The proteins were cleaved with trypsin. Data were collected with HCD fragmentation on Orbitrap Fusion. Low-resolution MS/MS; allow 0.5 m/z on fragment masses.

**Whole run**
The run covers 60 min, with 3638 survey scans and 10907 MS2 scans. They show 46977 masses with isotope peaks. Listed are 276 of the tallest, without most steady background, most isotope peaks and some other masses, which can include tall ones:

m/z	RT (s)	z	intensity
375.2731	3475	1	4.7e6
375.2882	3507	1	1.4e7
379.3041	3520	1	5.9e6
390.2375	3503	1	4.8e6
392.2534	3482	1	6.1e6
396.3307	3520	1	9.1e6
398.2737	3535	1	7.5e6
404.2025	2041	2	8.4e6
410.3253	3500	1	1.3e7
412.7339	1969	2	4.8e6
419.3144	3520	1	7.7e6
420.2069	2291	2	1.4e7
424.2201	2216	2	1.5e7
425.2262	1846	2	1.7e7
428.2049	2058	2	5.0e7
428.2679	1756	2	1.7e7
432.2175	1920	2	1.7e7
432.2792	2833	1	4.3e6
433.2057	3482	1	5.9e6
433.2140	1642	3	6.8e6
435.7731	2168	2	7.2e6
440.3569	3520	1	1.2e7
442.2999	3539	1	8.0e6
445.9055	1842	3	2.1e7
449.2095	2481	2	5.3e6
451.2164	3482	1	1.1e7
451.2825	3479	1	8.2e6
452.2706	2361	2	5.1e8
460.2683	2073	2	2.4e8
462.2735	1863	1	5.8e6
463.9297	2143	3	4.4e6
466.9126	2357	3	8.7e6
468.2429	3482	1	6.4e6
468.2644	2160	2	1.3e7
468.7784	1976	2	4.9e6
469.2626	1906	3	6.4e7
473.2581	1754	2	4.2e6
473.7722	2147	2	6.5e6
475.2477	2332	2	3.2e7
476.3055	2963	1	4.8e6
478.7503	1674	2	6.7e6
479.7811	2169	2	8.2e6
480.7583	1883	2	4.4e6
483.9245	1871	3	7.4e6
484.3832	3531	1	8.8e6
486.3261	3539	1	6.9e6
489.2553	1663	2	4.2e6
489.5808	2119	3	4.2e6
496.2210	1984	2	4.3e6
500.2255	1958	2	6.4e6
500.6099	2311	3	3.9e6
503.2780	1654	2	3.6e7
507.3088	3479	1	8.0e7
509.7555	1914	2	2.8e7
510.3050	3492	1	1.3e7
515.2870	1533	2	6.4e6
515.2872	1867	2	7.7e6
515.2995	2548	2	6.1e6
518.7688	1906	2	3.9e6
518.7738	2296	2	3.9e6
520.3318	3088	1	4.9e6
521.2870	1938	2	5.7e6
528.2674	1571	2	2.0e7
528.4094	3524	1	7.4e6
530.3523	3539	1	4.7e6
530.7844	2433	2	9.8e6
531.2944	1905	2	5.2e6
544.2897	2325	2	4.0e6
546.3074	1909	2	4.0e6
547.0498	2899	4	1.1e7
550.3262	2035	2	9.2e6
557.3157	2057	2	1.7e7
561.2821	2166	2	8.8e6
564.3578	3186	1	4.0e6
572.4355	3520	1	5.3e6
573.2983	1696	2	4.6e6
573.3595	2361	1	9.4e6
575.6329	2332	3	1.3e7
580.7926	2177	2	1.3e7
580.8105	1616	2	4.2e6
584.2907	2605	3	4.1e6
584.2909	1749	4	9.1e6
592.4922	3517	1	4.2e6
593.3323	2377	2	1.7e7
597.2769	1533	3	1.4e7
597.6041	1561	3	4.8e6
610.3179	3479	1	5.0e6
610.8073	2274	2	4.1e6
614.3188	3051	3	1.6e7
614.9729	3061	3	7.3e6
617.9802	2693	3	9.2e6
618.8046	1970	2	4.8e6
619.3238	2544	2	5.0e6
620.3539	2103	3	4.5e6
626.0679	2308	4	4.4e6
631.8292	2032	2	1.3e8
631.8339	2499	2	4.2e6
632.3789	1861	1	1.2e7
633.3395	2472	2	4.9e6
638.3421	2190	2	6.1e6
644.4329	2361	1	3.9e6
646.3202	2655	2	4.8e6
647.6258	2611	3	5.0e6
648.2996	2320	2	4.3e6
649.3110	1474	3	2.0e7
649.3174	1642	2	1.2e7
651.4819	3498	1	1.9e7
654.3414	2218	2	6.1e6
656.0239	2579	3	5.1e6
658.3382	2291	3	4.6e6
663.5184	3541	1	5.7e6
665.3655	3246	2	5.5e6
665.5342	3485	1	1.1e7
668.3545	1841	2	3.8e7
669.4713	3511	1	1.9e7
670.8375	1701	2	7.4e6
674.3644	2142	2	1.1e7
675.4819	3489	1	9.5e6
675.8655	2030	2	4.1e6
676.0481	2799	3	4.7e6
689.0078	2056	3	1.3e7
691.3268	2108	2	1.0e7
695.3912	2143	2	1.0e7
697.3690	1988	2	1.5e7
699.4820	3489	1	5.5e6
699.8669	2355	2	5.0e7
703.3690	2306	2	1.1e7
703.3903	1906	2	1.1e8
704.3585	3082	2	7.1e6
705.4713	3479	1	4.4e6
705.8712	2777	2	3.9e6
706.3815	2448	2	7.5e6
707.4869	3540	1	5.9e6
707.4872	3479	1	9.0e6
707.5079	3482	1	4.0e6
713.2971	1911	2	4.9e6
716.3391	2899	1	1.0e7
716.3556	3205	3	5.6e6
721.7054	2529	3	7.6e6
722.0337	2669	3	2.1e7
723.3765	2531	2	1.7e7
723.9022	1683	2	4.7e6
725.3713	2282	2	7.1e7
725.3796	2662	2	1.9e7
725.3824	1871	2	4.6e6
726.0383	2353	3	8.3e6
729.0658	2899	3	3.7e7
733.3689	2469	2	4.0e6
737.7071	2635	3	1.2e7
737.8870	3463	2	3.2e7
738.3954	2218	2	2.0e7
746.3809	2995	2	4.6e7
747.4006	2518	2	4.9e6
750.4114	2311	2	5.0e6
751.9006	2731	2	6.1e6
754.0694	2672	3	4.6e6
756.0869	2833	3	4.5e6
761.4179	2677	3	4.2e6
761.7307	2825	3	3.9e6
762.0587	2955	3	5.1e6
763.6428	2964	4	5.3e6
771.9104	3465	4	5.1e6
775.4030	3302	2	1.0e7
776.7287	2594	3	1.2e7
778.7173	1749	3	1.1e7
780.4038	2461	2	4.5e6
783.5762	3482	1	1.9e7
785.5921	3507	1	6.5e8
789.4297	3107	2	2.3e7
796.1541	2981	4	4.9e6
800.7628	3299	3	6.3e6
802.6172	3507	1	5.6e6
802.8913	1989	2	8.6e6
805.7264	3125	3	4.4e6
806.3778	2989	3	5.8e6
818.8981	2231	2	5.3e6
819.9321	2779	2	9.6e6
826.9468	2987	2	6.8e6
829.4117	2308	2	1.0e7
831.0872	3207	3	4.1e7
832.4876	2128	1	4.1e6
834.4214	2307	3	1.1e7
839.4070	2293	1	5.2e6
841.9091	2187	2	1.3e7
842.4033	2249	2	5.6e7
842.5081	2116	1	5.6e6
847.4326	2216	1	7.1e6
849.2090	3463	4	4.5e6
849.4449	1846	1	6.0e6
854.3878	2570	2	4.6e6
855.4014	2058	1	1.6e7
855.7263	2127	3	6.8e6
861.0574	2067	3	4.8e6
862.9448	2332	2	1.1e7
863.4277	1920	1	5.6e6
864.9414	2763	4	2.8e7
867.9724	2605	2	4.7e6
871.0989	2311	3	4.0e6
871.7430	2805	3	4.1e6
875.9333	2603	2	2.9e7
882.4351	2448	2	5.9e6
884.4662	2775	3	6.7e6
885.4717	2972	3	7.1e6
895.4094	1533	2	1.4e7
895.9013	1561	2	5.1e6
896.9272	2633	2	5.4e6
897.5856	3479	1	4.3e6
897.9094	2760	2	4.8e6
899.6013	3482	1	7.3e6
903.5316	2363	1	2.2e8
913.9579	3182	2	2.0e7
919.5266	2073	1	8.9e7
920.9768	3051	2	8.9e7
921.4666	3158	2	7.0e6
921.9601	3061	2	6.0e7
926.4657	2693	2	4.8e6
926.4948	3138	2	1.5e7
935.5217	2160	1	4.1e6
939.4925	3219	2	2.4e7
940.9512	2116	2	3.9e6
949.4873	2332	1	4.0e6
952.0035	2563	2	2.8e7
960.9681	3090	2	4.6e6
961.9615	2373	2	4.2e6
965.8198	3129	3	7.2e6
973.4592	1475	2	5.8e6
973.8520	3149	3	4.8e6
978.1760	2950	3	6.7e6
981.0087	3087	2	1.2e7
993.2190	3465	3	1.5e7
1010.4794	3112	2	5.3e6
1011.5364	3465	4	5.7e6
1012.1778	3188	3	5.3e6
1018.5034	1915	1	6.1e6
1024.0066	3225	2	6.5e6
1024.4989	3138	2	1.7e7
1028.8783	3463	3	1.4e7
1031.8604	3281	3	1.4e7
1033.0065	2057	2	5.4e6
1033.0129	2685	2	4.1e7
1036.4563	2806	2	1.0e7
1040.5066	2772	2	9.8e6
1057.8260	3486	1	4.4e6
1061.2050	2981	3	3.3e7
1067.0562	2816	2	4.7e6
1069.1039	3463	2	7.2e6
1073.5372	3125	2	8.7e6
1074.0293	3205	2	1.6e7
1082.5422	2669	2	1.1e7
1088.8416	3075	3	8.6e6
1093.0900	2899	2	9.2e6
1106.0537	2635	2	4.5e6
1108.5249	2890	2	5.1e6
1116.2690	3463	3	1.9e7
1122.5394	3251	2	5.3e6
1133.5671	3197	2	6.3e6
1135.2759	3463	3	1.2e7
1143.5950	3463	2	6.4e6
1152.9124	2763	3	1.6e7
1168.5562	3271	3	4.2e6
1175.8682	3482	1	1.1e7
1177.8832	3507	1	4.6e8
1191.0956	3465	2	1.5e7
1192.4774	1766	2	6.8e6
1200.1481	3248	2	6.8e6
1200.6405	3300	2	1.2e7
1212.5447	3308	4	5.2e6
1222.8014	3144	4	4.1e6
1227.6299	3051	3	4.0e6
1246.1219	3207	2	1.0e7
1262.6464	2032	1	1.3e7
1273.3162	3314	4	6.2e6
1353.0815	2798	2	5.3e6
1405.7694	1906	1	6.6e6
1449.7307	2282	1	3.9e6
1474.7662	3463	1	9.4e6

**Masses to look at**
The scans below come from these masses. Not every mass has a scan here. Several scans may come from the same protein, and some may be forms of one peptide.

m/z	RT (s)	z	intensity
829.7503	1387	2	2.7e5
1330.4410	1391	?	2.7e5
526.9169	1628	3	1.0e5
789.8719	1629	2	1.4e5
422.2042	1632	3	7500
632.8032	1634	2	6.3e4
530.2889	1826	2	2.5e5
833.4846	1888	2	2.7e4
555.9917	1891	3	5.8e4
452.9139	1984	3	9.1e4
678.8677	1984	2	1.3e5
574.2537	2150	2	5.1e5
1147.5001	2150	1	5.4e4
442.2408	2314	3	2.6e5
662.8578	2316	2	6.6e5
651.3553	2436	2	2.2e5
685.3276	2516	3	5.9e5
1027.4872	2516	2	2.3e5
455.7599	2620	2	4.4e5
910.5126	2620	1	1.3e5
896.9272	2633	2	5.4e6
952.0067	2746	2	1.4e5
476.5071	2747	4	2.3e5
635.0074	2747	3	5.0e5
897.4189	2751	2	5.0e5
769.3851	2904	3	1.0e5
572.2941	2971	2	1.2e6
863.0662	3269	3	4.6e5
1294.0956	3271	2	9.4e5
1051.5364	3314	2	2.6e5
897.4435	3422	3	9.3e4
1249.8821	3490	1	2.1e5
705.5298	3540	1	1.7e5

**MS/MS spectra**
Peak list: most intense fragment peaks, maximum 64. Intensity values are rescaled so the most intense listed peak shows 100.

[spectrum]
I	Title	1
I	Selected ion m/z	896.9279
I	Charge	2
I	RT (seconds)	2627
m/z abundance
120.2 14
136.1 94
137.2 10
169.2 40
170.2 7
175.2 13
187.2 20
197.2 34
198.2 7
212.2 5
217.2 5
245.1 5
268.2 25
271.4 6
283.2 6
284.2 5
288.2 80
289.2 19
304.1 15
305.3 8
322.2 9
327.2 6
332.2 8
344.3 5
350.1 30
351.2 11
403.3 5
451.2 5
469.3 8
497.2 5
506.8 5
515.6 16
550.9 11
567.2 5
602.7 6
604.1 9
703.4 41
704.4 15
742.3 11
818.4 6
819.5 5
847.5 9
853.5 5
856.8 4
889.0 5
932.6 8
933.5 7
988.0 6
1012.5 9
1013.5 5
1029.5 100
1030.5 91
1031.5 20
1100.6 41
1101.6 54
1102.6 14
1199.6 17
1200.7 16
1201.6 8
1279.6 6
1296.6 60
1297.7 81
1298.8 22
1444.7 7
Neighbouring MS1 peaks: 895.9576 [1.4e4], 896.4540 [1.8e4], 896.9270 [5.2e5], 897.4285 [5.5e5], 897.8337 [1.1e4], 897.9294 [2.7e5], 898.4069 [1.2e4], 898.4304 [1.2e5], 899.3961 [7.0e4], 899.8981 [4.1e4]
Fragment matches:
ion	m/z
y9	1029.5
imm Y	136.1
y2	288.2
y12	1296.6
y6	703.4
y10	1100.6
b2-H2O	169.2
b3	350.1
b2	187.2
y11	1199.6
y9(2+)	515.6
y11 isotope	1200.7
y6 isotope	704.4
imm F	120.2
y1	175.2
y10(2+)	550.9
b3 isotope	351.2
y9-NH3	1012.5
a3	322.2
b3-H2O	332.2
y8	932.6
a4	469.3
y12-NH3	1279.6
y7	818.4
y9-NH3 isotope	1013.5
b4	497.2
y3	403.3
Proposed peptides:
1. EGYFPVAPNDTAQDIR 99%

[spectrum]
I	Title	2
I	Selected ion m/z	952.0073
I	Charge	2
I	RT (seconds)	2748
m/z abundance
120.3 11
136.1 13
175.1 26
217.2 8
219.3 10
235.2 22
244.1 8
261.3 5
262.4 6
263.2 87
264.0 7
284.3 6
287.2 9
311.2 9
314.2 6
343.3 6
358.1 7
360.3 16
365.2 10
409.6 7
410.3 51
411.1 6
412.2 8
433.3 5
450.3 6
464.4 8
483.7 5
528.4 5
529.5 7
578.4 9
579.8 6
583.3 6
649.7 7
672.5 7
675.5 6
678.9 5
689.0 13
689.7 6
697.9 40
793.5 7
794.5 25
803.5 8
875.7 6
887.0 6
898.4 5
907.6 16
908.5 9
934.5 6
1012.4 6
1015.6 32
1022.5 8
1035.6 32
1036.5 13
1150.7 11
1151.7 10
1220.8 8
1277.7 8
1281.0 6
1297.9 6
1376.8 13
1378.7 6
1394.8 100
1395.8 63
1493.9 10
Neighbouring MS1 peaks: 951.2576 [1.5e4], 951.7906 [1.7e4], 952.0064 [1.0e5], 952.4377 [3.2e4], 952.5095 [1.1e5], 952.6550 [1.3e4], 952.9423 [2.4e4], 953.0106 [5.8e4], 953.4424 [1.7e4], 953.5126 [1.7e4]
Fragment matches:
ion	m/z
y11	1394.8
y11 isotope	1395.8
b3	410.3
y11(2+)	697.9
y8	1035.6
y1	175.1
y6	794.5
y7	907.6
y11-H2O	1376.8
y11-H2O(2+)	689.0
imm Y	136.1
y8 isotope	1036.5
imm F	120.3
y9	1150.7
y12	1493.9
a2	219.3
y4	578.4
y7 isotope	908.5
b3 isotope	411.1
y10	1297.9
y3	450.3
y3-NH3	433.3
Proposed peptides:
1. VFYVPFDKLSEQFKR 98%

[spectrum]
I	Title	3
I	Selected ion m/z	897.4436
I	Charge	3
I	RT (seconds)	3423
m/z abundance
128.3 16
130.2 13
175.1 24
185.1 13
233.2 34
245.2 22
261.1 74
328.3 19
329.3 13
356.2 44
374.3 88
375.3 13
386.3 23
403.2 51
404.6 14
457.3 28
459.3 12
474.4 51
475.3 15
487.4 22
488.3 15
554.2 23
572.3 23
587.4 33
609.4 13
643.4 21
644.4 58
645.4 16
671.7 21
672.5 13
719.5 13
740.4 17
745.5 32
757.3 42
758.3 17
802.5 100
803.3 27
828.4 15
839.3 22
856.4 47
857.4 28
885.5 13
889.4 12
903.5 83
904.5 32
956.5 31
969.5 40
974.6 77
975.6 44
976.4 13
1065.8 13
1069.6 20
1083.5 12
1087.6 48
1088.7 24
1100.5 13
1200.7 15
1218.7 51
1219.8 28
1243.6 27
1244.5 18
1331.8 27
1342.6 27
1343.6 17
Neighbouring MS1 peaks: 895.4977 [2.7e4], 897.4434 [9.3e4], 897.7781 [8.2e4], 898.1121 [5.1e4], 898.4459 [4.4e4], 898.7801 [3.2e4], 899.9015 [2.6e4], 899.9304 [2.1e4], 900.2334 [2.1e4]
Fragment matches:
ion	m/z
y8	802.5
b3	374.3
y9	903.5
y10	974.6
b2	261.1
y6	644.4
y3	403.2
y4	474.4
y12	1218.7
y11	1087.6
y10 isotope	975.6
a2	233.2
y5	587.4
y7	745.5
y9 isotope	904.5
y4-NH3	457.3
y12 isotope	1219.8
y8 isotope	803.3
b11	1243.6
y13	1331.8
y1	175.1
y11 isotope	1088.7
y3-NH3	386.3
b4	487.4
y11-H2O	1069.6
b11 isotope	1244.5
y6 isotope	645.4
y12-H2O	1200.7
y4 isotope	475.3
b3 isotope	375.3
y9-H2O	885.5
a4	459.3
Proposed peptides:
1. EMLLPDDEDANIIMLATGTGIAPMR at M+3 99%

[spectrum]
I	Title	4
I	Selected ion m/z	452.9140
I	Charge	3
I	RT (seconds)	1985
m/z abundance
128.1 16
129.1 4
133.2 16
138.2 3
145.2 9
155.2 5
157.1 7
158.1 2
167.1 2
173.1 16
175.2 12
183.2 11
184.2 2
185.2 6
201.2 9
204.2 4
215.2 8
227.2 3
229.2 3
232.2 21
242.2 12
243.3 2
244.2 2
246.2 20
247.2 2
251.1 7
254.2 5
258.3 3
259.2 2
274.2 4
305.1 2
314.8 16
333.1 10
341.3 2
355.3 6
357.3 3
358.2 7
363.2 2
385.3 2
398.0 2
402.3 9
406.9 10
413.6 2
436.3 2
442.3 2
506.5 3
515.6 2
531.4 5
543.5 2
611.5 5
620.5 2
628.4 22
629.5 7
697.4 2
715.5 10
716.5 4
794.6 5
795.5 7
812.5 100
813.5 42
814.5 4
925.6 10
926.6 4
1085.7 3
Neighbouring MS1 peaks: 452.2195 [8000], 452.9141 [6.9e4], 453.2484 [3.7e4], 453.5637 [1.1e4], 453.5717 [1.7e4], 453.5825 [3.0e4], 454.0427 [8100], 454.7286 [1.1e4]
Fragment matches:
ion	m/z
y7	812.5
y7 isotope	813.5
y5	628.4
a2	173.1
y5(2+)	314.8
y1	175.2
b2-H2O	183.2
y7(2+)	406.9
y8	925.6
y6	715.5
y3	402.3
b2	201.2
y6(2+)	358.2
y7-NH3	795.5
y4	531.4
b3-H2O	254.2
y5-NH3	611.5
y2	274.2
y6 isotope	716.5
y8 isotope	926.6
y9	1085.7
y9(2+)	543.5
Proposed peptides:
1. VTAC[Carbamidomethyl]IPSPEKVR 99%

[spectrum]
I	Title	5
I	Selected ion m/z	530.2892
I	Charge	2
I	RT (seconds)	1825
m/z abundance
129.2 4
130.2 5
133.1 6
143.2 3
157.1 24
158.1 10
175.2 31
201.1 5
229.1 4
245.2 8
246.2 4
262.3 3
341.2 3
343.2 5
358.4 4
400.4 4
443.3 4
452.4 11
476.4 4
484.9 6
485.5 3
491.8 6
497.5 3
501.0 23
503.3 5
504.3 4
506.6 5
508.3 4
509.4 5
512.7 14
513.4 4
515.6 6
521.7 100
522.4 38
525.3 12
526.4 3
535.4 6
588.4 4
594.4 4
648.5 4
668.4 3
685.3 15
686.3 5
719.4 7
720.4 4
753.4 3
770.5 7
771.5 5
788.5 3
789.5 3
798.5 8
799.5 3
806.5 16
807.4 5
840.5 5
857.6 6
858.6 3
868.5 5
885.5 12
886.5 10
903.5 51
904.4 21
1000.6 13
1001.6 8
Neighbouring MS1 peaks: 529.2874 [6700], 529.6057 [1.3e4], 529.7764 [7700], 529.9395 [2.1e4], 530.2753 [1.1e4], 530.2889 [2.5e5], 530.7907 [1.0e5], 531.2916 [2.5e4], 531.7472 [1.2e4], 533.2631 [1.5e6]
Fragment matches:
ion	m/z
precursor-H2O(2+)	521.7
y8	903.5
y1	175.2
y1-H2O	157.1
y8 isotope	904.4
y7	806.5
b6	685.3
b8	885.5
b5	525.3
y8(2+)	452.4
b7	798.5
y2-NH3	245.2
y6	719.4
y4	535.4
y7 isotope	807.4
b8-NH3	868.5
b6 isotope	686.3
b5-NH3	508.3
y5	648.5
a1	129.2
y6 isotope	720.4
b5 isotope	526.4
y7-H2O	788.5
b3	341.2
b7 isotope	799.5
y2	262.3
Proposed peptides:
1. RPSALC[Carbamidomethyl]LSR 99%

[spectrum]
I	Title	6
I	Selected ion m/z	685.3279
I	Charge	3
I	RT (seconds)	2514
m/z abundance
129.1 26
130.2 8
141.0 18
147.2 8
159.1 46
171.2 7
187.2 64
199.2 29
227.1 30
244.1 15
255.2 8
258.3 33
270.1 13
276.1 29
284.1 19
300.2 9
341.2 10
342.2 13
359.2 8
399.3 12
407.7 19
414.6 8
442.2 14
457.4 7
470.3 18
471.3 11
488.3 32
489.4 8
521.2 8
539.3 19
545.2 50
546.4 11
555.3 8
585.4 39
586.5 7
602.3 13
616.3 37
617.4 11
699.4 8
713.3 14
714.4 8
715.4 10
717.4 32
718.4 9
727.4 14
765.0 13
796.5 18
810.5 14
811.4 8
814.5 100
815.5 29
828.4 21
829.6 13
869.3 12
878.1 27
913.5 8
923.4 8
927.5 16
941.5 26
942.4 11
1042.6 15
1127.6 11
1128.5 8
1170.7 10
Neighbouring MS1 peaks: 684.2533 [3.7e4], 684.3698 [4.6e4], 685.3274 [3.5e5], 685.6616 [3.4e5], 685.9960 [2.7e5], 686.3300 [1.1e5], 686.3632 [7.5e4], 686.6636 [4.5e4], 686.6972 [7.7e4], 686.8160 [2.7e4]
Fragment matches:
ion	m/z
y8	814.5
b2	187.2
y5	545.2
imm W	159.1
y6	616.3
y4	488.3
y7	717.4
y8 isotope	815.5
y2	276.1
y16(2+)	878.1
y1-H2O	129.1
y8(2+)	407.7
y8-H2O	796.5
y4-H2O	470.3
y9	927.5
y10	1042.6
y13-H2O(2+)	727.4
y14(2+)	765.0
y6 isotope	617.4
b10	1127.6
y11	1170.7
y7 isotope	718.4
b3	300.2
b10 isotope	1128.5
y1	147.2
y7-H2O	699.4
y4 isotope	489.4
y7(2+)	359.2
Proposed peptides:
1. GELPEGWDKDLPTAGPDEK 99%

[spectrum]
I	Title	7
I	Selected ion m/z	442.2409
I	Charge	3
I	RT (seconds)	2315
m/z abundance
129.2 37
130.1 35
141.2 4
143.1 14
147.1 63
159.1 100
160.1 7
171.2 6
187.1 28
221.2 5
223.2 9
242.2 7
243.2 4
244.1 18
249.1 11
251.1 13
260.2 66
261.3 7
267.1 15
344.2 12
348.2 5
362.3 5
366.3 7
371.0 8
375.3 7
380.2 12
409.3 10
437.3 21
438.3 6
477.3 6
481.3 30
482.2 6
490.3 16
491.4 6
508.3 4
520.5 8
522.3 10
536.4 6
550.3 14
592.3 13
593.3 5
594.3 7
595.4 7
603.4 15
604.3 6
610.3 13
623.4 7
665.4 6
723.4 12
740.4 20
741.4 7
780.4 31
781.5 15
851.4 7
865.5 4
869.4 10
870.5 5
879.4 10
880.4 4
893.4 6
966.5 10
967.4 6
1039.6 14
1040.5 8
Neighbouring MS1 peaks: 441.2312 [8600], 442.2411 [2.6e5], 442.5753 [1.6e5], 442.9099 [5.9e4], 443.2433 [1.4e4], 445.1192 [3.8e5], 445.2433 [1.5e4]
Fragment matches:
ion	m/z
a2	159.1
y2	260.2
y1	147.1
y1-H2O	129.2
b2	187.1
y6	740.4
y4	490.3
y5	603.4
y9	1039.6
y10(3+)	380.2
y6-NH3	723.4
y7	869.4
b8-H2O(2+) or y11(3+)	409.3
y9(2+)	520.5
y9 isotope	1040.5
y6(2+)	371.0
y2-H2O	242.2
y3	375.3
y6 isotope	741.4
y4 isotope	491.4
y7 isotope	870.5
Proposed peptides:
1. VSVGLEHIDDIK 99%

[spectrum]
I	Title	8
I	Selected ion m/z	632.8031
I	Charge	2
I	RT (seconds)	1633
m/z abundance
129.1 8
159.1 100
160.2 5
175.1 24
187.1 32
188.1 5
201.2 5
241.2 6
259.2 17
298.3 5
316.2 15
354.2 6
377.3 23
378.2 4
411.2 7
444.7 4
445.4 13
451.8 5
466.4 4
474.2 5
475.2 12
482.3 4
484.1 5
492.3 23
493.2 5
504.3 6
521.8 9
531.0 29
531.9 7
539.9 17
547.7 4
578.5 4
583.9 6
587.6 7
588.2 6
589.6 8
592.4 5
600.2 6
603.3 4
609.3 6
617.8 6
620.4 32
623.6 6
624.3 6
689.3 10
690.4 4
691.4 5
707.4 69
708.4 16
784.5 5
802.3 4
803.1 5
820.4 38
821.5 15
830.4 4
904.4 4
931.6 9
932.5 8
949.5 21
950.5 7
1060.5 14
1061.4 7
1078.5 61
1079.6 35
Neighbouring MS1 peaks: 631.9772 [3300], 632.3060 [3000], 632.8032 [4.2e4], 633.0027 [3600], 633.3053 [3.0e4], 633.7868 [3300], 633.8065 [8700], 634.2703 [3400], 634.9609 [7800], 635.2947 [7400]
Fragment matches:
ion	m/z
a2	159.1
y6	707.4
y9	1078.5
y7	820.4
y9 isotope	1079.6
b2	187.1
y5	620.4
y9-H2O(2+)	531.0
y1	175.1
y3	377.3
y4	492.3
y8	949.5
y9(2+)	539.9
y6 isotope	708.4
b3	316.2
y7 isotope	821.5
y9-H2O	1060.5
b4	445.4
y4-NH3 or y8(2+)	475.2
y6-H2O	689.3
y8 isotope	950.5
y6(2+)	354.2
y4-H2O	474.2
b3-H2O	298.3
y4 isotope	493.2
y5-NH3	603.3
y3 isotope	378.2
Proposed peptides:
1. SVEELSKDSDR 99%

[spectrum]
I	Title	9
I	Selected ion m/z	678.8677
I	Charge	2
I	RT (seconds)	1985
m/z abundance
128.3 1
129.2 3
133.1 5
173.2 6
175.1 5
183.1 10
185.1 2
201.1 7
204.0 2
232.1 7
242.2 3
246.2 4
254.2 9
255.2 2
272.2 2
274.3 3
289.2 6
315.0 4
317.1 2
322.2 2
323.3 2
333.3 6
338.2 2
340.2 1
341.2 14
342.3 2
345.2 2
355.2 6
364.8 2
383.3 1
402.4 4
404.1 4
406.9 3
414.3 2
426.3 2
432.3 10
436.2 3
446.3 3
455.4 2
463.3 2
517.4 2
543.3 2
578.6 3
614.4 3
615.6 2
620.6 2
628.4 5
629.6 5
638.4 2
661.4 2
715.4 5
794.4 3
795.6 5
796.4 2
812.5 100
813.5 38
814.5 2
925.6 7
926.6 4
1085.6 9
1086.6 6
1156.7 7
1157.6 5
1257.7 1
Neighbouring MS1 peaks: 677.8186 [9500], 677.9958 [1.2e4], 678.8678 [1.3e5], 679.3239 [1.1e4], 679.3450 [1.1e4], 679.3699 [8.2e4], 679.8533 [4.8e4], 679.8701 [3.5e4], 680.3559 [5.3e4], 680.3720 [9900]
The same neutral mass as scan 4, at another charge and at about the same time. The peaks in common include that scan's y3, y5, y6, y7, y7(2+), y8, y9 and y9(2+).
Fragment matches:
ion	m/z
y7	812.5
y7 isotope	813.5
b4	432.3
b2-H2O	183.1
y9	1085.6
b3-H2O	254.2
y8	925.6
y10	1156.7
b2	201.1
a2	173.2
y9 isotope	1086.6
y5	628.4
y7-NH3	795.6
y6	715.4
y1	175.1
y10 isotope	1157.6
y3	402.4
a4	404.1
y8 isotope	926.6
y7-H2O	794.4
y7(2+)	406.9
y2	274.3
a6	614.4
y9(2+)	543.3
y7-NH3 isotope	796.4
b3	272.2
Proposed peptides:
1. VTAC[Carbamidomethyl]IPSPEKVR 99%

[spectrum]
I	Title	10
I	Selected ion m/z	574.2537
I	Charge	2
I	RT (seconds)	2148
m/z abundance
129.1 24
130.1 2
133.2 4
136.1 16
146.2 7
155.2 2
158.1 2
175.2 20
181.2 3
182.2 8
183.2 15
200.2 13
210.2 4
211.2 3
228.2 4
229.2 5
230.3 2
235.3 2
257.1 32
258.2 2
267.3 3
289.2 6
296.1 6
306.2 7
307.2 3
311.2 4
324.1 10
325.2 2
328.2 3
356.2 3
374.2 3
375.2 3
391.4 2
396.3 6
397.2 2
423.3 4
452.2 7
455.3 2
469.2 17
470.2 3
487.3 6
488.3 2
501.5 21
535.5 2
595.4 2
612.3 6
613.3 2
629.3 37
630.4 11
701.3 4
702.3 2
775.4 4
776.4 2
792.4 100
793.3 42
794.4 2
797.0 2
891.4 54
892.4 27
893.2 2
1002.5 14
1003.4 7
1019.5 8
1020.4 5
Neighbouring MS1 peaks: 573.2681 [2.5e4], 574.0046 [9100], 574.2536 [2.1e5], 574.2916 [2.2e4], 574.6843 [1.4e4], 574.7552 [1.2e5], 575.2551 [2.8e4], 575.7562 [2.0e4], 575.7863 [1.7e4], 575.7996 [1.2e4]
Fragment matches:
ion	m/z
y5	792.4
y6	891.4
y5 isotope	793.3
y4	629.3
b3	257.1
y6 isotope	892.4
b2	129.1
y1	175.2
y3	469.2
imm Y	136.1
y7-NH3	1002.5
y4 isotope	630.4
y7	1019.5
y3-NH3	452.2
y7-NH3 isotope	1003.4
y4-NH3	612.3
a3	229.2
y7 isotope	1020.4
y5-NH3	775.4
b4	356.2
y3 isotope	470.2
a4	328.2
y1-NH3	158.1
y5-NH3 isotope	776.4
y4-NH3 isotope	613.3
Proposed peptides:
1. GAQVYC[Carbamidomethyl]FM[Oxidation]R 99%

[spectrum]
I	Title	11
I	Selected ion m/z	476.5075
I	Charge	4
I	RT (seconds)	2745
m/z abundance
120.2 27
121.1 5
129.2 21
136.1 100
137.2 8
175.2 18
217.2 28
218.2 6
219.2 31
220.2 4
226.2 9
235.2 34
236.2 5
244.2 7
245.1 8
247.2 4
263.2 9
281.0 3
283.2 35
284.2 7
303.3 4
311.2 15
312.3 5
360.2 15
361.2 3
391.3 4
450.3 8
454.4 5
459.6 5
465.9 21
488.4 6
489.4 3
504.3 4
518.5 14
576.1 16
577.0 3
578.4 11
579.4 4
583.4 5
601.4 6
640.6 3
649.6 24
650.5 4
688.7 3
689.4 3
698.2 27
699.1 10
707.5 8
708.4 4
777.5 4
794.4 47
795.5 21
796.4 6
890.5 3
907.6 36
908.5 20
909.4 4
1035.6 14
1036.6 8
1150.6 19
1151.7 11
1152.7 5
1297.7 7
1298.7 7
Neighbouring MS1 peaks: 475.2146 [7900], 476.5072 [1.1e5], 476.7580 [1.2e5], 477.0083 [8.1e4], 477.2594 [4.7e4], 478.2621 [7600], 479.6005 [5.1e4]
The same neutral mass as scan 2, at another charge and at about the same time. The peaks in common include that scan's y3, y4, y6, y7, y8, y9, y10 and y11(2+).
Fragment matches:
ion	m/z
imm Y	136.1
y6	794.4
y7	907.6
a2	219.2
imm F	120.2
y11(2+)	698.2
y10(2+)	649.6
y11(3+)	465.9
y6 isotope	795.5
y7 isotope	908.5
y9	1150.6
y1	175.2
y9(2+)	576.1
y8(2+)	518.5
y8	1035.6
y9 isotope	1151.7
y4	578.4
y8 isotope	1036.6
y3	450.3
y5	707.5
y10	1297.7
y10 isotope	1298.7
y7(2+)	454.4
y2	303.3
y5 isotope	708.4
b2	247.2
y4 isotope	579.4
y6-NH3	777.5
y7-NH3	890.5
Proposed peptides:
1. VFYVPFDKLSEQFKR 99%

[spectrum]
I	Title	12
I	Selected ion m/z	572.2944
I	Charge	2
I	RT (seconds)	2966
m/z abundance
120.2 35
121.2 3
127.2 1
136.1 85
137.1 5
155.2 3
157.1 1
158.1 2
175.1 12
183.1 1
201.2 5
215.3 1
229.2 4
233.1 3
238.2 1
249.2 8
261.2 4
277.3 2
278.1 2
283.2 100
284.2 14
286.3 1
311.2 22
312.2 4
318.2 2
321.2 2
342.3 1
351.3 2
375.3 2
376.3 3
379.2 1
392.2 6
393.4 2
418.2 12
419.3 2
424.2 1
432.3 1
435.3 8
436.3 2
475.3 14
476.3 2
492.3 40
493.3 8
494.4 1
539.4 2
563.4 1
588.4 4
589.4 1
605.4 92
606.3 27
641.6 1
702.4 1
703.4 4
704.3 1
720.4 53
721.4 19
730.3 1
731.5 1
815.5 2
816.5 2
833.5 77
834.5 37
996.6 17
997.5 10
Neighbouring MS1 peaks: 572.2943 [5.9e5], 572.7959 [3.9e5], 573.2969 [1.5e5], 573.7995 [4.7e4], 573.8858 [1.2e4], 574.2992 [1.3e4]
Fragment matches:
ion	m/z
a2	283.2
y5	605.4
imm Y	136.1
y7	833.5
y6	720.4
y4	492.3
y7 isotope	834.5
y5 isotope	606.3
b2	311.2
y6 isotope	721.4
y8	996.6
y4-NH3	475.3
y3-NH3	418.2
y1	175.1
y8 isotope	997.5
y4 isotope	493.3
y3	435.3
y5-NH3	588.4
y6-NH3	703.4
y7-H2O	815.5
y3-NH3 isotope	419.3
b4	539.4
y2-NH3	321.2
y4-NH3 isotope	476.3
y3 isotope	436.3
y5-NH3 isotope	589.4
y6-NH3 isotope	704.3
Proposed peptides:
1. FYLDLGPYR 99%

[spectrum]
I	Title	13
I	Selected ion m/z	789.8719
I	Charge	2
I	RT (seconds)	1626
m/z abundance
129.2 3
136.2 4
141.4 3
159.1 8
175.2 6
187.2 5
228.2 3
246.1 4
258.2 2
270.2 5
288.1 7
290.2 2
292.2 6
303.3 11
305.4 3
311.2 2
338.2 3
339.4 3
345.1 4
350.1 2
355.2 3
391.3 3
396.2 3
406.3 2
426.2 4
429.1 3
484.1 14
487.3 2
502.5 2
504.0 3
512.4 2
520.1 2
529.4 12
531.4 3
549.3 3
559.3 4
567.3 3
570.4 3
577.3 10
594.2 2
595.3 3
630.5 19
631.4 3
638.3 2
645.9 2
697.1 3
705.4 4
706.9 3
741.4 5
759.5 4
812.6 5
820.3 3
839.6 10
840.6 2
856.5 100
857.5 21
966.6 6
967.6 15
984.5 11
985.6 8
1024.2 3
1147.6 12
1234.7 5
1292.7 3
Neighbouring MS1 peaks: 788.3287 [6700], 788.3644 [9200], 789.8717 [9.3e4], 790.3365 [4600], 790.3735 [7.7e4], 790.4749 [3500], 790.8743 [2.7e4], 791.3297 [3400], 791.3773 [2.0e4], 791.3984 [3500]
Fragment matches:
ion	m/z
y7	856.5
y7 isotope	857.5
y5	630.5
y8-NH3	967.6
y8-H2O(2+)	484.1
y4	529.4
b11 or y9	1147.6
y2	303.3
y8	984.5
b6-H2O	577.3
y7-NH3	839.6
a2	159.1
y8 isotope	985.6
b3	288.1
y8-H2O	966.6
y1	175.2
b2	187.2
y6-H2O	741.4
y10	1234.7
b3-H2O	270.2
b7-H2O	705.4
b4	345.1
y6	759.5
imm Y	136.2
b6	595.3
a6	567.3
b8	820.3
y12(2+)	697.1
y5 isotope	631.4
y4-NH3	512.4
y7-NH3 isotope	840.6
Proposed peptides:
1. GETGSYQPETPEKR 99%

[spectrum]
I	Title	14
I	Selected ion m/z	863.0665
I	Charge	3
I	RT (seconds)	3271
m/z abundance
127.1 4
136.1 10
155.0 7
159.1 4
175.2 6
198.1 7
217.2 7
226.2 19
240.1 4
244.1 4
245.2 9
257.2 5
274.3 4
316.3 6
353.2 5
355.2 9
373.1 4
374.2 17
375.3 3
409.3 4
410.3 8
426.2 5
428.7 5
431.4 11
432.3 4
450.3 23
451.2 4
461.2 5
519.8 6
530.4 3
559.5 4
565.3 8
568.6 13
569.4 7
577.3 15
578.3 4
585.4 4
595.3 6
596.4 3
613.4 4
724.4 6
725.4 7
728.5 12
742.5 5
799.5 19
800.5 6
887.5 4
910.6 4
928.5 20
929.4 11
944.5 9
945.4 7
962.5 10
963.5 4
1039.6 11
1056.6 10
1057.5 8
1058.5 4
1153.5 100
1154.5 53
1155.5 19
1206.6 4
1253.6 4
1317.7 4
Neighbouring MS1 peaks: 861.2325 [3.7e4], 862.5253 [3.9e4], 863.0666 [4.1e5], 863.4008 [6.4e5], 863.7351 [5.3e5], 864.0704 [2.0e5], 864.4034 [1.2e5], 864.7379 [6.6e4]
Fragment matches:
ion	m/z
y9	1153.5
y9 isotope	1154.5
y3	450.3
y7	928.5
y6	799.5
y9(2+)	577.3
y5	728.5
y8-NH3	1039.6
y7 isotope	929.4
imm Y	136.1
b8	962.5
y8	1056.6
b8-H2O	944.5
b4-NH3	410.3
y4	565.3
y8 isotope	1057.5
b6-NH3	725.4
y6 isotope	800.5
b6-H2O	724.4
y1	175.2
b2	257.2
b6	742.5
b3-NH3	353.2
b8 isotope	963.5
b2-NH3	240.1
y7-H2O	910.6
imm W	159.1
a5	585.4
b4-H2O	409.3
b10	1206.6
b11-H2O	1317.7
b7-H2O	887.5
b5	613.4
y3 isotope	451.2
Proposed peptides:
1. QQLGWEYGPFEVPQEAYDQFR 99%

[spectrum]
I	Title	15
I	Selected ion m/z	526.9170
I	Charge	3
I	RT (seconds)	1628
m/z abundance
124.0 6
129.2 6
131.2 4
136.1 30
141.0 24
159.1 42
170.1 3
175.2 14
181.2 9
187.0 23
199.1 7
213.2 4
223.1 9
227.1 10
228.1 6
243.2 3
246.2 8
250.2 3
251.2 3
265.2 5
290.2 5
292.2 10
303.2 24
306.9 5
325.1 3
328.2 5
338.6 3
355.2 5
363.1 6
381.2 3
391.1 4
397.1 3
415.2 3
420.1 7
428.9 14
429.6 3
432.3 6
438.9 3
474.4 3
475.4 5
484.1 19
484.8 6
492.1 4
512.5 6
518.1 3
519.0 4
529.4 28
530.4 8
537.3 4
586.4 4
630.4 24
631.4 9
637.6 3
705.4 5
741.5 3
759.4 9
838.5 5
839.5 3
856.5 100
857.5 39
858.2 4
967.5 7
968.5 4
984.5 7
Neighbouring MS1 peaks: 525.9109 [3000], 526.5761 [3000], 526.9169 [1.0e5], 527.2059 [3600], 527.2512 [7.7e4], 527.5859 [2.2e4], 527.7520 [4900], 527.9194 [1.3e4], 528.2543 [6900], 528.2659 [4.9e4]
The same neutral mass as scan 13, at another charge and at about the same time. Shared peaks include that scan's b2, y1, y2, y4, y5, y6, y7 and y8.
Fragment matches:
ion	m/z
y7	856.5
a2	159.1
y7 isotope	857.5
imm Y	136.1
y4	529.4
y2	303.2
y5	630.4
b2	187.0
y1	175.2
y7(2+)	428.9
y5 isotope	631.4
y6	759.4
y4 isotope	530.4
y8	984.5
b9(2+)	475.4
y4(2+)	265.2
b7-H2O	705.4
y7-H2O	838.5
y6-H2O	741.5
Proposed peptides:
1. GETGSYQPETPEKR 99%

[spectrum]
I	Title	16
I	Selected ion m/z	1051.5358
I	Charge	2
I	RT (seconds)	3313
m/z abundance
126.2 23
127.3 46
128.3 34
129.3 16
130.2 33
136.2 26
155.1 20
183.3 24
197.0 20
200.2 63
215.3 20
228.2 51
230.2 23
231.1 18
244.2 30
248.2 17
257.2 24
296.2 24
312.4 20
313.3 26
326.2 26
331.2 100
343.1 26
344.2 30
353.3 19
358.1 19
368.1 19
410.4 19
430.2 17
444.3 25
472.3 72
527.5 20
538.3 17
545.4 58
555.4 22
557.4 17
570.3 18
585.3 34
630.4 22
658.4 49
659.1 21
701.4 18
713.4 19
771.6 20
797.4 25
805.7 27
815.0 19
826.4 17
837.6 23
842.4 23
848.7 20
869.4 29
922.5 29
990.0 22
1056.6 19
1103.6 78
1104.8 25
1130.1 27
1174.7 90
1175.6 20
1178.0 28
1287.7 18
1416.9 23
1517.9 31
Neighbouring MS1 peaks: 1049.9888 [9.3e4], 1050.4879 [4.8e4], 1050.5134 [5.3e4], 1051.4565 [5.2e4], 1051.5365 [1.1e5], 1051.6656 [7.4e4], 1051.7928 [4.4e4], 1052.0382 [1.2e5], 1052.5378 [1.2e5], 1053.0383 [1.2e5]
Fragment matches:
ion	m/z
y3	331.2
y11	1174.7
y10	1103.6
b4	472.3
a2	200.2
y5	545.4
b2	228.2
y6	658.4
b5	585.3
y14	1517.9
y2	244.2
b3-NH3	326.2
b3	343.1
y3-H2O	313.3
b7-H2O	797.4
y10 isotope	1104.8
y4	444.3
y13	1416.9
y7	771.6
y11 isotope	1175.6
b10	1056.6
y12	1287.7
a5	557.4
Proposed peptides:
1. NLDEITELAGC[Carbamidomethyl]DLLTISPK 99%

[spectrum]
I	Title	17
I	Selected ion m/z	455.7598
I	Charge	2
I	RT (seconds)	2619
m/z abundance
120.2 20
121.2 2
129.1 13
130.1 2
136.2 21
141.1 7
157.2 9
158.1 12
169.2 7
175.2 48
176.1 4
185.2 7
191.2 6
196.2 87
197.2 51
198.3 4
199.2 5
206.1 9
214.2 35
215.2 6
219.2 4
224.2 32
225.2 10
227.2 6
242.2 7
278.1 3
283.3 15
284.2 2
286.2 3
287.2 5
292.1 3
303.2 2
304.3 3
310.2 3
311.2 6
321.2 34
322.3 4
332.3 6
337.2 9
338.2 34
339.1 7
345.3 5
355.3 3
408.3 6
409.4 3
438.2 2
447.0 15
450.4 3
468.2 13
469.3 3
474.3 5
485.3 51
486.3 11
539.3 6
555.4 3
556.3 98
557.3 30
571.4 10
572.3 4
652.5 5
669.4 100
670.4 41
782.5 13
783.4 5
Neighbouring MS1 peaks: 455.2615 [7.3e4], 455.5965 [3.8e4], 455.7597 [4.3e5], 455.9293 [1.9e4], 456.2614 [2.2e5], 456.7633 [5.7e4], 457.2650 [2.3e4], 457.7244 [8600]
Fragment matches:
ion	m/z
y5	669.4
y4	556.3
y3	485.3
y1	175.2
y5 isotope	670.4
a2	214.2
y2-NH3	321.2
y2	338.2
b2-H2O	224.2
y4 isotope	557.3
imm Y	136.2
imm F	120.2
precursor-H2O(2+)	447.0
y6	782.5
y3-NH3	468.2
y1-NH3	158.1
y3 isotope	486.3
y1-H2O	157.2
b3-H2O	337.2
b2	242.2
b4-H2O	408.3
y4-NH3	539.3
y5-NH3	652.5
y6 isotope	783.4
b3	355.3
y3-NH3 isotope	469.3
b5-H2O	555.4
Proposed peptides:
1. QLLAFYR 99%

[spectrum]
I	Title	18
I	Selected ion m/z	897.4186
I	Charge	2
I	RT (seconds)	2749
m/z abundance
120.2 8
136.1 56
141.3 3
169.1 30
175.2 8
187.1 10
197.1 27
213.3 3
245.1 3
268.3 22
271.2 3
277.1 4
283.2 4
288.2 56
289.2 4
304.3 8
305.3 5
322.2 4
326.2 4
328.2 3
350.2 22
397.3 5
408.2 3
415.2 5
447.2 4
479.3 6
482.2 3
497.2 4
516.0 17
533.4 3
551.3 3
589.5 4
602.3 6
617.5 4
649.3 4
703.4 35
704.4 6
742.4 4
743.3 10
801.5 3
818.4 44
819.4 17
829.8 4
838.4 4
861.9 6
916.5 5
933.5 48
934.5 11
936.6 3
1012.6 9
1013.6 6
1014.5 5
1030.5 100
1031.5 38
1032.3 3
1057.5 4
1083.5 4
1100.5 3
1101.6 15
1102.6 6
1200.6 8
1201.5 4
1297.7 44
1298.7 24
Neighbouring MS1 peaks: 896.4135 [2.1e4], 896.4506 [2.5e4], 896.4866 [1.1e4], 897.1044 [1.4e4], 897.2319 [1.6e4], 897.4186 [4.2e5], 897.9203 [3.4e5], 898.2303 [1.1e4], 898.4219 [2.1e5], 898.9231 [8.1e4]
Against scan 1, this peptide measures about 0.98 Da heavier. Recurring here: that scan's b3, b4, y1, y2, y6, y7, y9(2+) and y10(2+).
Fragment matches:
ion	m/z
y9	1030.5
imm Y	136.1
y2	288.2
y8	933.5
y12	1297.7
y7	818.4
y9 isotope	1031.5
y6	703.4
b2-H2O	169.1
y12 isotope	1298.7
b3	350.2
y9(2+)	516.0
y7 isotope	819.4
y10	1101.6
y8 isotope	934.5
b2	187.1
imm F	120.2
y11	1200.6
y1	175.2
y6 isotope	704.4
b4-H2O	479.3
y5	602.3
y10 isotope	1102.6
y8-NH3	916.5
y11 isotope	1201.5
a3	322.2
b4	497.2
y10-H2O	1083.5
y12(2+)	649.3
y10(2+)	551.3
y2-NH3	271.2
Proposed peptides:
1. EGYFPVAPN[Deamidated]DTAQDIR 95%

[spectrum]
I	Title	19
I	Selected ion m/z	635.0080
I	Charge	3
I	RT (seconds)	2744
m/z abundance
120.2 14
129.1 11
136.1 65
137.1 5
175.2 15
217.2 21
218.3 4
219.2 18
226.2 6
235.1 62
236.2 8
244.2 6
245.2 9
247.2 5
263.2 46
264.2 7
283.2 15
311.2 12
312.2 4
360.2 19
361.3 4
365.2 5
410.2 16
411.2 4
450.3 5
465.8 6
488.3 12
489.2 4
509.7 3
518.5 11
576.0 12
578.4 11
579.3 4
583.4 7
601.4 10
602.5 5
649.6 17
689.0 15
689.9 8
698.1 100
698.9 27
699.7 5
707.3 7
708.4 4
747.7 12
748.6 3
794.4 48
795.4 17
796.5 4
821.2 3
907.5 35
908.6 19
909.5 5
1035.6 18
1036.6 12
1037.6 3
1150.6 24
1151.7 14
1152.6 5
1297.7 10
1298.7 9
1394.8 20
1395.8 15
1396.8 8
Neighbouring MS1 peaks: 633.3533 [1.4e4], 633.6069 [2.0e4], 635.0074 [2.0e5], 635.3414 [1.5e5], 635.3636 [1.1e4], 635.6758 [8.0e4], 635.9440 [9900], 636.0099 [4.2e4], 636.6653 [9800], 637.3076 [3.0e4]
Same neutral mass as scan 11, in a different charge state and at about the same time. Shared peaks include that scan's y8, y8(2+), y9, y9(2+), y10, y10(2+), y11(2+) and y11(3+).
Fragment matches:
ion	m/z
y11(2+)	698.1
imm Y	136.1
y6	794.4
y7	907.5
y9	1150.6
y11	1394.8
y7 isotope	908.6
y8	1035.6
a2	219.2
y10(2+)	649.6
y6 isotope	795.4
b3	410.2
y11 isotope	1395.8
y11-H2O(2+)	689.0
y1	175.2
imm F	120.2
y9 isotope	1151.7
y12(2+)	747.7
y9(2+)	576.0
y8 isotope	1036.6
y8(2+)	518.5
y4	578.4
y10	1297.7
y10 isotope	1298.7
y5	707.3
y11(3+)	465.8
y3	450.3
b2	247.2
y4 isotope	579.3
b3 isotope	411.2
y5 isotope	708.4
Proposed peptides:
1. VFYVPFDKLSEQFKR 99%

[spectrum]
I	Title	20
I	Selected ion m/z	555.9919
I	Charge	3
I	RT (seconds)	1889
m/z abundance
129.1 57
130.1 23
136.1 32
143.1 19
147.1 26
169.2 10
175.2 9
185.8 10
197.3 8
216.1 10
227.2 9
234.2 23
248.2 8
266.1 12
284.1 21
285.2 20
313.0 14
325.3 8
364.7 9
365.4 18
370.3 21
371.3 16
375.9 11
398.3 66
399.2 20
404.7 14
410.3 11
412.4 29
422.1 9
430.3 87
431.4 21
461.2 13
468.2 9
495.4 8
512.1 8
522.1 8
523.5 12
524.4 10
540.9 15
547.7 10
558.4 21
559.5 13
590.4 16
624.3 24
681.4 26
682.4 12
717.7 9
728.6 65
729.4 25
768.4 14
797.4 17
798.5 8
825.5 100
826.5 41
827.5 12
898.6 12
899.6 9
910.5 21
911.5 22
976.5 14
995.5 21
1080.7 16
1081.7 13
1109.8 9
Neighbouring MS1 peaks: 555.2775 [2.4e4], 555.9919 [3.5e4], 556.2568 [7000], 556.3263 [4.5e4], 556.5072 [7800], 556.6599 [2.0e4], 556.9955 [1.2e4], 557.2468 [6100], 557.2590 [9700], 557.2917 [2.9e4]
Fragment matches:
ion	m/z
b8	825.5
y4	430.3
b3	398.3
y7	728.6
a1 or y1-H2O	129.1
b8 isotope	826.5
y1	147.1
b6	681.4
y7 isotope	729.4
b5	624.3
y2	234.2
y4 isotope	431.4
a3	370.3
y5	558.4
b10	995.5
b3 isotope	399.2
b2(2+)	143.1
b7	768.4
y9	898.6
b6 isotope	682.4
y9 isotope	899.6
y7(2+)	364.7
b4	495.4
y11(2+)	522.1
b4(2+)	248.2
Proposed peptides:
1. RQIPEGSGIGIKPVSK 99%

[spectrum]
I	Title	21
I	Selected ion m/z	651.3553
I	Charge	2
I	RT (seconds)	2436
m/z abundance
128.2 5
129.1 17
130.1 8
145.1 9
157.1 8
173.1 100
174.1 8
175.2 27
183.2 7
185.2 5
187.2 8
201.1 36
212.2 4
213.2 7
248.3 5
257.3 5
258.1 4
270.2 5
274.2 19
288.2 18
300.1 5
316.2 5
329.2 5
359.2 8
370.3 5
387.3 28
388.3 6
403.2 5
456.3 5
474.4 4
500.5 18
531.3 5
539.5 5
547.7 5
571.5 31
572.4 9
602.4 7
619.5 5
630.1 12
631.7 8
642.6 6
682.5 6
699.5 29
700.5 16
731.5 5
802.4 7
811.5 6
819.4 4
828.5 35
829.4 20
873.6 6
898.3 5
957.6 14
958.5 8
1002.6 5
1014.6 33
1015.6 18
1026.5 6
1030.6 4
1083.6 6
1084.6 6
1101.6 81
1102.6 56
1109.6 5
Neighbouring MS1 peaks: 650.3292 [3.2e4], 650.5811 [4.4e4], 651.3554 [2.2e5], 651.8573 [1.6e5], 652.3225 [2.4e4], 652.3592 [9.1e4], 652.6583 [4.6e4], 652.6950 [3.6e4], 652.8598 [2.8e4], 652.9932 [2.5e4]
Fragment matches:
ion	m/z
a2	173.1
y11	1101.6
y11 isotope	1102.6
b2	201.1
b11	1014.6
b6	571.5
y1	175.2
b11 isotope	1015.6
b5	500.5
y2	288.2
b6 isotope	572.4
y1-H2O	157.1
y8	802.4
b2-H2O	183.2
y11-H2O	1083.6
y9	873.6
precursor-H2O(2+)	642.6
y3	403.2
y7	731.5
y10	1002.6
y5	531.3
y2-H2O	270.2
b12-H2O	1109.6
b3	300.1
Proposed peptides:
1. ISVEAATVAGDIR 99%

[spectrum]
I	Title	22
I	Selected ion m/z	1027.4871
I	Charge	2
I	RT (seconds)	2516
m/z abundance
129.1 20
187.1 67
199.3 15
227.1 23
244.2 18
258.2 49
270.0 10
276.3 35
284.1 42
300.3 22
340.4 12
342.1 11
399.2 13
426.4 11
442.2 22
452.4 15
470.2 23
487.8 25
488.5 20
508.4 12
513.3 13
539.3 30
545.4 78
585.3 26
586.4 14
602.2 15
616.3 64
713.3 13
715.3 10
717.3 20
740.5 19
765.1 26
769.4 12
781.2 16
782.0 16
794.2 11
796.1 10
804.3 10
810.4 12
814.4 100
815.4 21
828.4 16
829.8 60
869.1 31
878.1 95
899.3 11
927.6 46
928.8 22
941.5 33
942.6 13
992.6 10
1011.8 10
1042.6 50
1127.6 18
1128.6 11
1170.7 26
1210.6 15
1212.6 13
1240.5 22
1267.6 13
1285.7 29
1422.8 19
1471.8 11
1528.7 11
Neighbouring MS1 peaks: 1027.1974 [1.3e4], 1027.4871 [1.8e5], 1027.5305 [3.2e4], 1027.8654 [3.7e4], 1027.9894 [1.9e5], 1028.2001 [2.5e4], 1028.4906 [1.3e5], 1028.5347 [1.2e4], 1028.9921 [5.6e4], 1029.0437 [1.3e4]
Same neutral mass as scan 6, in a different charge state and at about the same time. Shared peaks include that scan's y6, y7, y8, y9, y10, y11, y14(2+) and y16(2+).
Fragment matches:
ion	m/z
y8	814.4
y16(2+)	878.1
y5	545.4
b2	187.1
y6	616.3
y15(2+)	829.8
y10	1042.6
y2-H2O	258.2
y9	927.6
y2	276.3
y16-H2O(2+)	869.1
y12	1285.7
y14(2+)	765.1
y11	1170.7
y4-H2O	470.2
y9 isotope	928.8
b11	1240.5
b3	300.3
y8 isotope	815.4
y4	488.5
y1-H2O	129.1
y7	717.3
b10	1127.6
y12-H2O	1267.6
a11	1212.6
b5-H2O	508.4
b7	769.4
b10 isotope	1128.6
y14	1528.7
y13	1471.8
Proposed peptides:
1. GELPEGWDKDLPTAGPDEK 99%

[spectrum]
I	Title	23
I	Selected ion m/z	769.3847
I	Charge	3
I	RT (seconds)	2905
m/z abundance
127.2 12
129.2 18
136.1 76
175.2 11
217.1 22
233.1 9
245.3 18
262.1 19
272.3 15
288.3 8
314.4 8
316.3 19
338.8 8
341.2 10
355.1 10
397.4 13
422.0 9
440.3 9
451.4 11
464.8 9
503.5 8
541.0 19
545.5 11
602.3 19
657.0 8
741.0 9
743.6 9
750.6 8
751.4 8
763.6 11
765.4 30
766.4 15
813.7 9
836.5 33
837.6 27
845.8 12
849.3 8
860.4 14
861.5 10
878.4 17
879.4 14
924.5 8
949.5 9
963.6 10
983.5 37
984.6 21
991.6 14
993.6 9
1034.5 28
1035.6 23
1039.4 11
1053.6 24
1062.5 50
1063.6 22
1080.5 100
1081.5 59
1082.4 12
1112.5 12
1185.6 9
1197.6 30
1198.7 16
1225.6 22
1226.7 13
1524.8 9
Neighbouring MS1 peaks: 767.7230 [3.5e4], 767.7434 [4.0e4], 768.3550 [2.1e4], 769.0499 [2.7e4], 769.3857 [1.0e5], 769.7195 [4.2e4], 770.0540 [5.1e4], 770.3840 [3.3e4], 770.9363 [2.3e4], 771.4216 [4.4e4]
Fragment matches:
ion	m/z
y9	1080.5
imm Y	136.1
y9 isotope	1081.5
b10 or y9-H2O	1062.5
y8	983.5
y7	836.5
y6	765.4
b11	1225.6
y8 isotope	984.6
y5	602.3
y9(2+)	541.0
b8	878.4
y2	272.3
y6 isotope	766.4
b8-H2O	860.4
b9	991.6
b11 isotope	1226.7
y1	175.2
y18(2+)	1039.4
Proposed peptides:
1. LDRVGYSSLAYPFAYGC[Carbamidomethyl]IPR at M+1 99%

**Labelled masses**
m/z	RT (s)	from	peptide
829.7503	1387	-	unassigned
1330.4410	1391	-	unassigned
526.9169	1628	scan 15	GETGSYQPETPEKR
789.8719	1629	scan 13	GETGSYQPETPEKR
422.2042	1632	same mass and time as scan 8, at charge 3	SVEELSKDSDR
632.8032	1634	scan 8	SVEELSKDSDR
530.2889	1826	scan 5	RPSALC[Carbamidomethyl]LSR
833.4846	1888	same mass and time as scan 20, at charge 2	RQIPEGSGIGIKPVSK
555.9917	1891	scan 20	RQIPEGSGIGIKPVSK
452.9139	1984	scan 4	VTAC[Carbamidomethyl]IPSPEKVR
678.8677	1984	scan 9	VTAC[Carbamidomethyl]IPSPEKVR
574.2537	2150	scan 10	GAQVYC[Carbamidomethyl]FM[Oxidation]R
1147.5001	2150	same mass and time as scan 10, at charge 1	GAQVYC[Carbamidomethyl]FM[Oxidation]R
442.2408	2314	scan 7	VSVGLEHIDDIK
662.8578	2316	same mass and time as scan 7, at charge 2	VSVGLEHIDDIK
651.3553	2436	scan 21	ISVEAATVAGDIR
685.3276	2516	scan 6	GELPEGWDKDLPTAGPDEK
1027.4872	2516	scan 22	GELPEGWDKDLPTAGPDEK
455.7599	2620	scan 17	QLLAFYR
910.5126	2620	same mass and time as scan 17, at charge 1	QLLAFYR
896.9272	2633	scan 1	EGYFPVAPNDTAQDIR
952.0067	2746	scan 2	VFYVPFDKLSEQFKR
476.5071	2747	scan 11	VFYVPFDKLSEQFKR
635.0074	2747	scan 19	VFYVPFDKLSEQFKR
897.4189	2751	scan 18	EGYFPVAPN[Deamidated]DTAQDIR
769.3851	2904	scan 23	LDRVGYSSLAYPFAYGC[Carbamidomethyl]IPR at M+1
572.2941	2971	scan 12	FYLDLGPYR
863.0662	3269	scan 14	QQLGWEYGPFEVPQEAYDQFR
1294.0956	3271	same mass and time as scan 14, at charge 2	QQLGWEYGPFEVPQEAYDQFR
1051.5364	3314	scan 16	NLDEITELAGC[Carbamidomethyl]DLLTISPK
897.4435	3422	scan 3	EMLLPDDEDANIIMLATGTGIAPMR at M+3
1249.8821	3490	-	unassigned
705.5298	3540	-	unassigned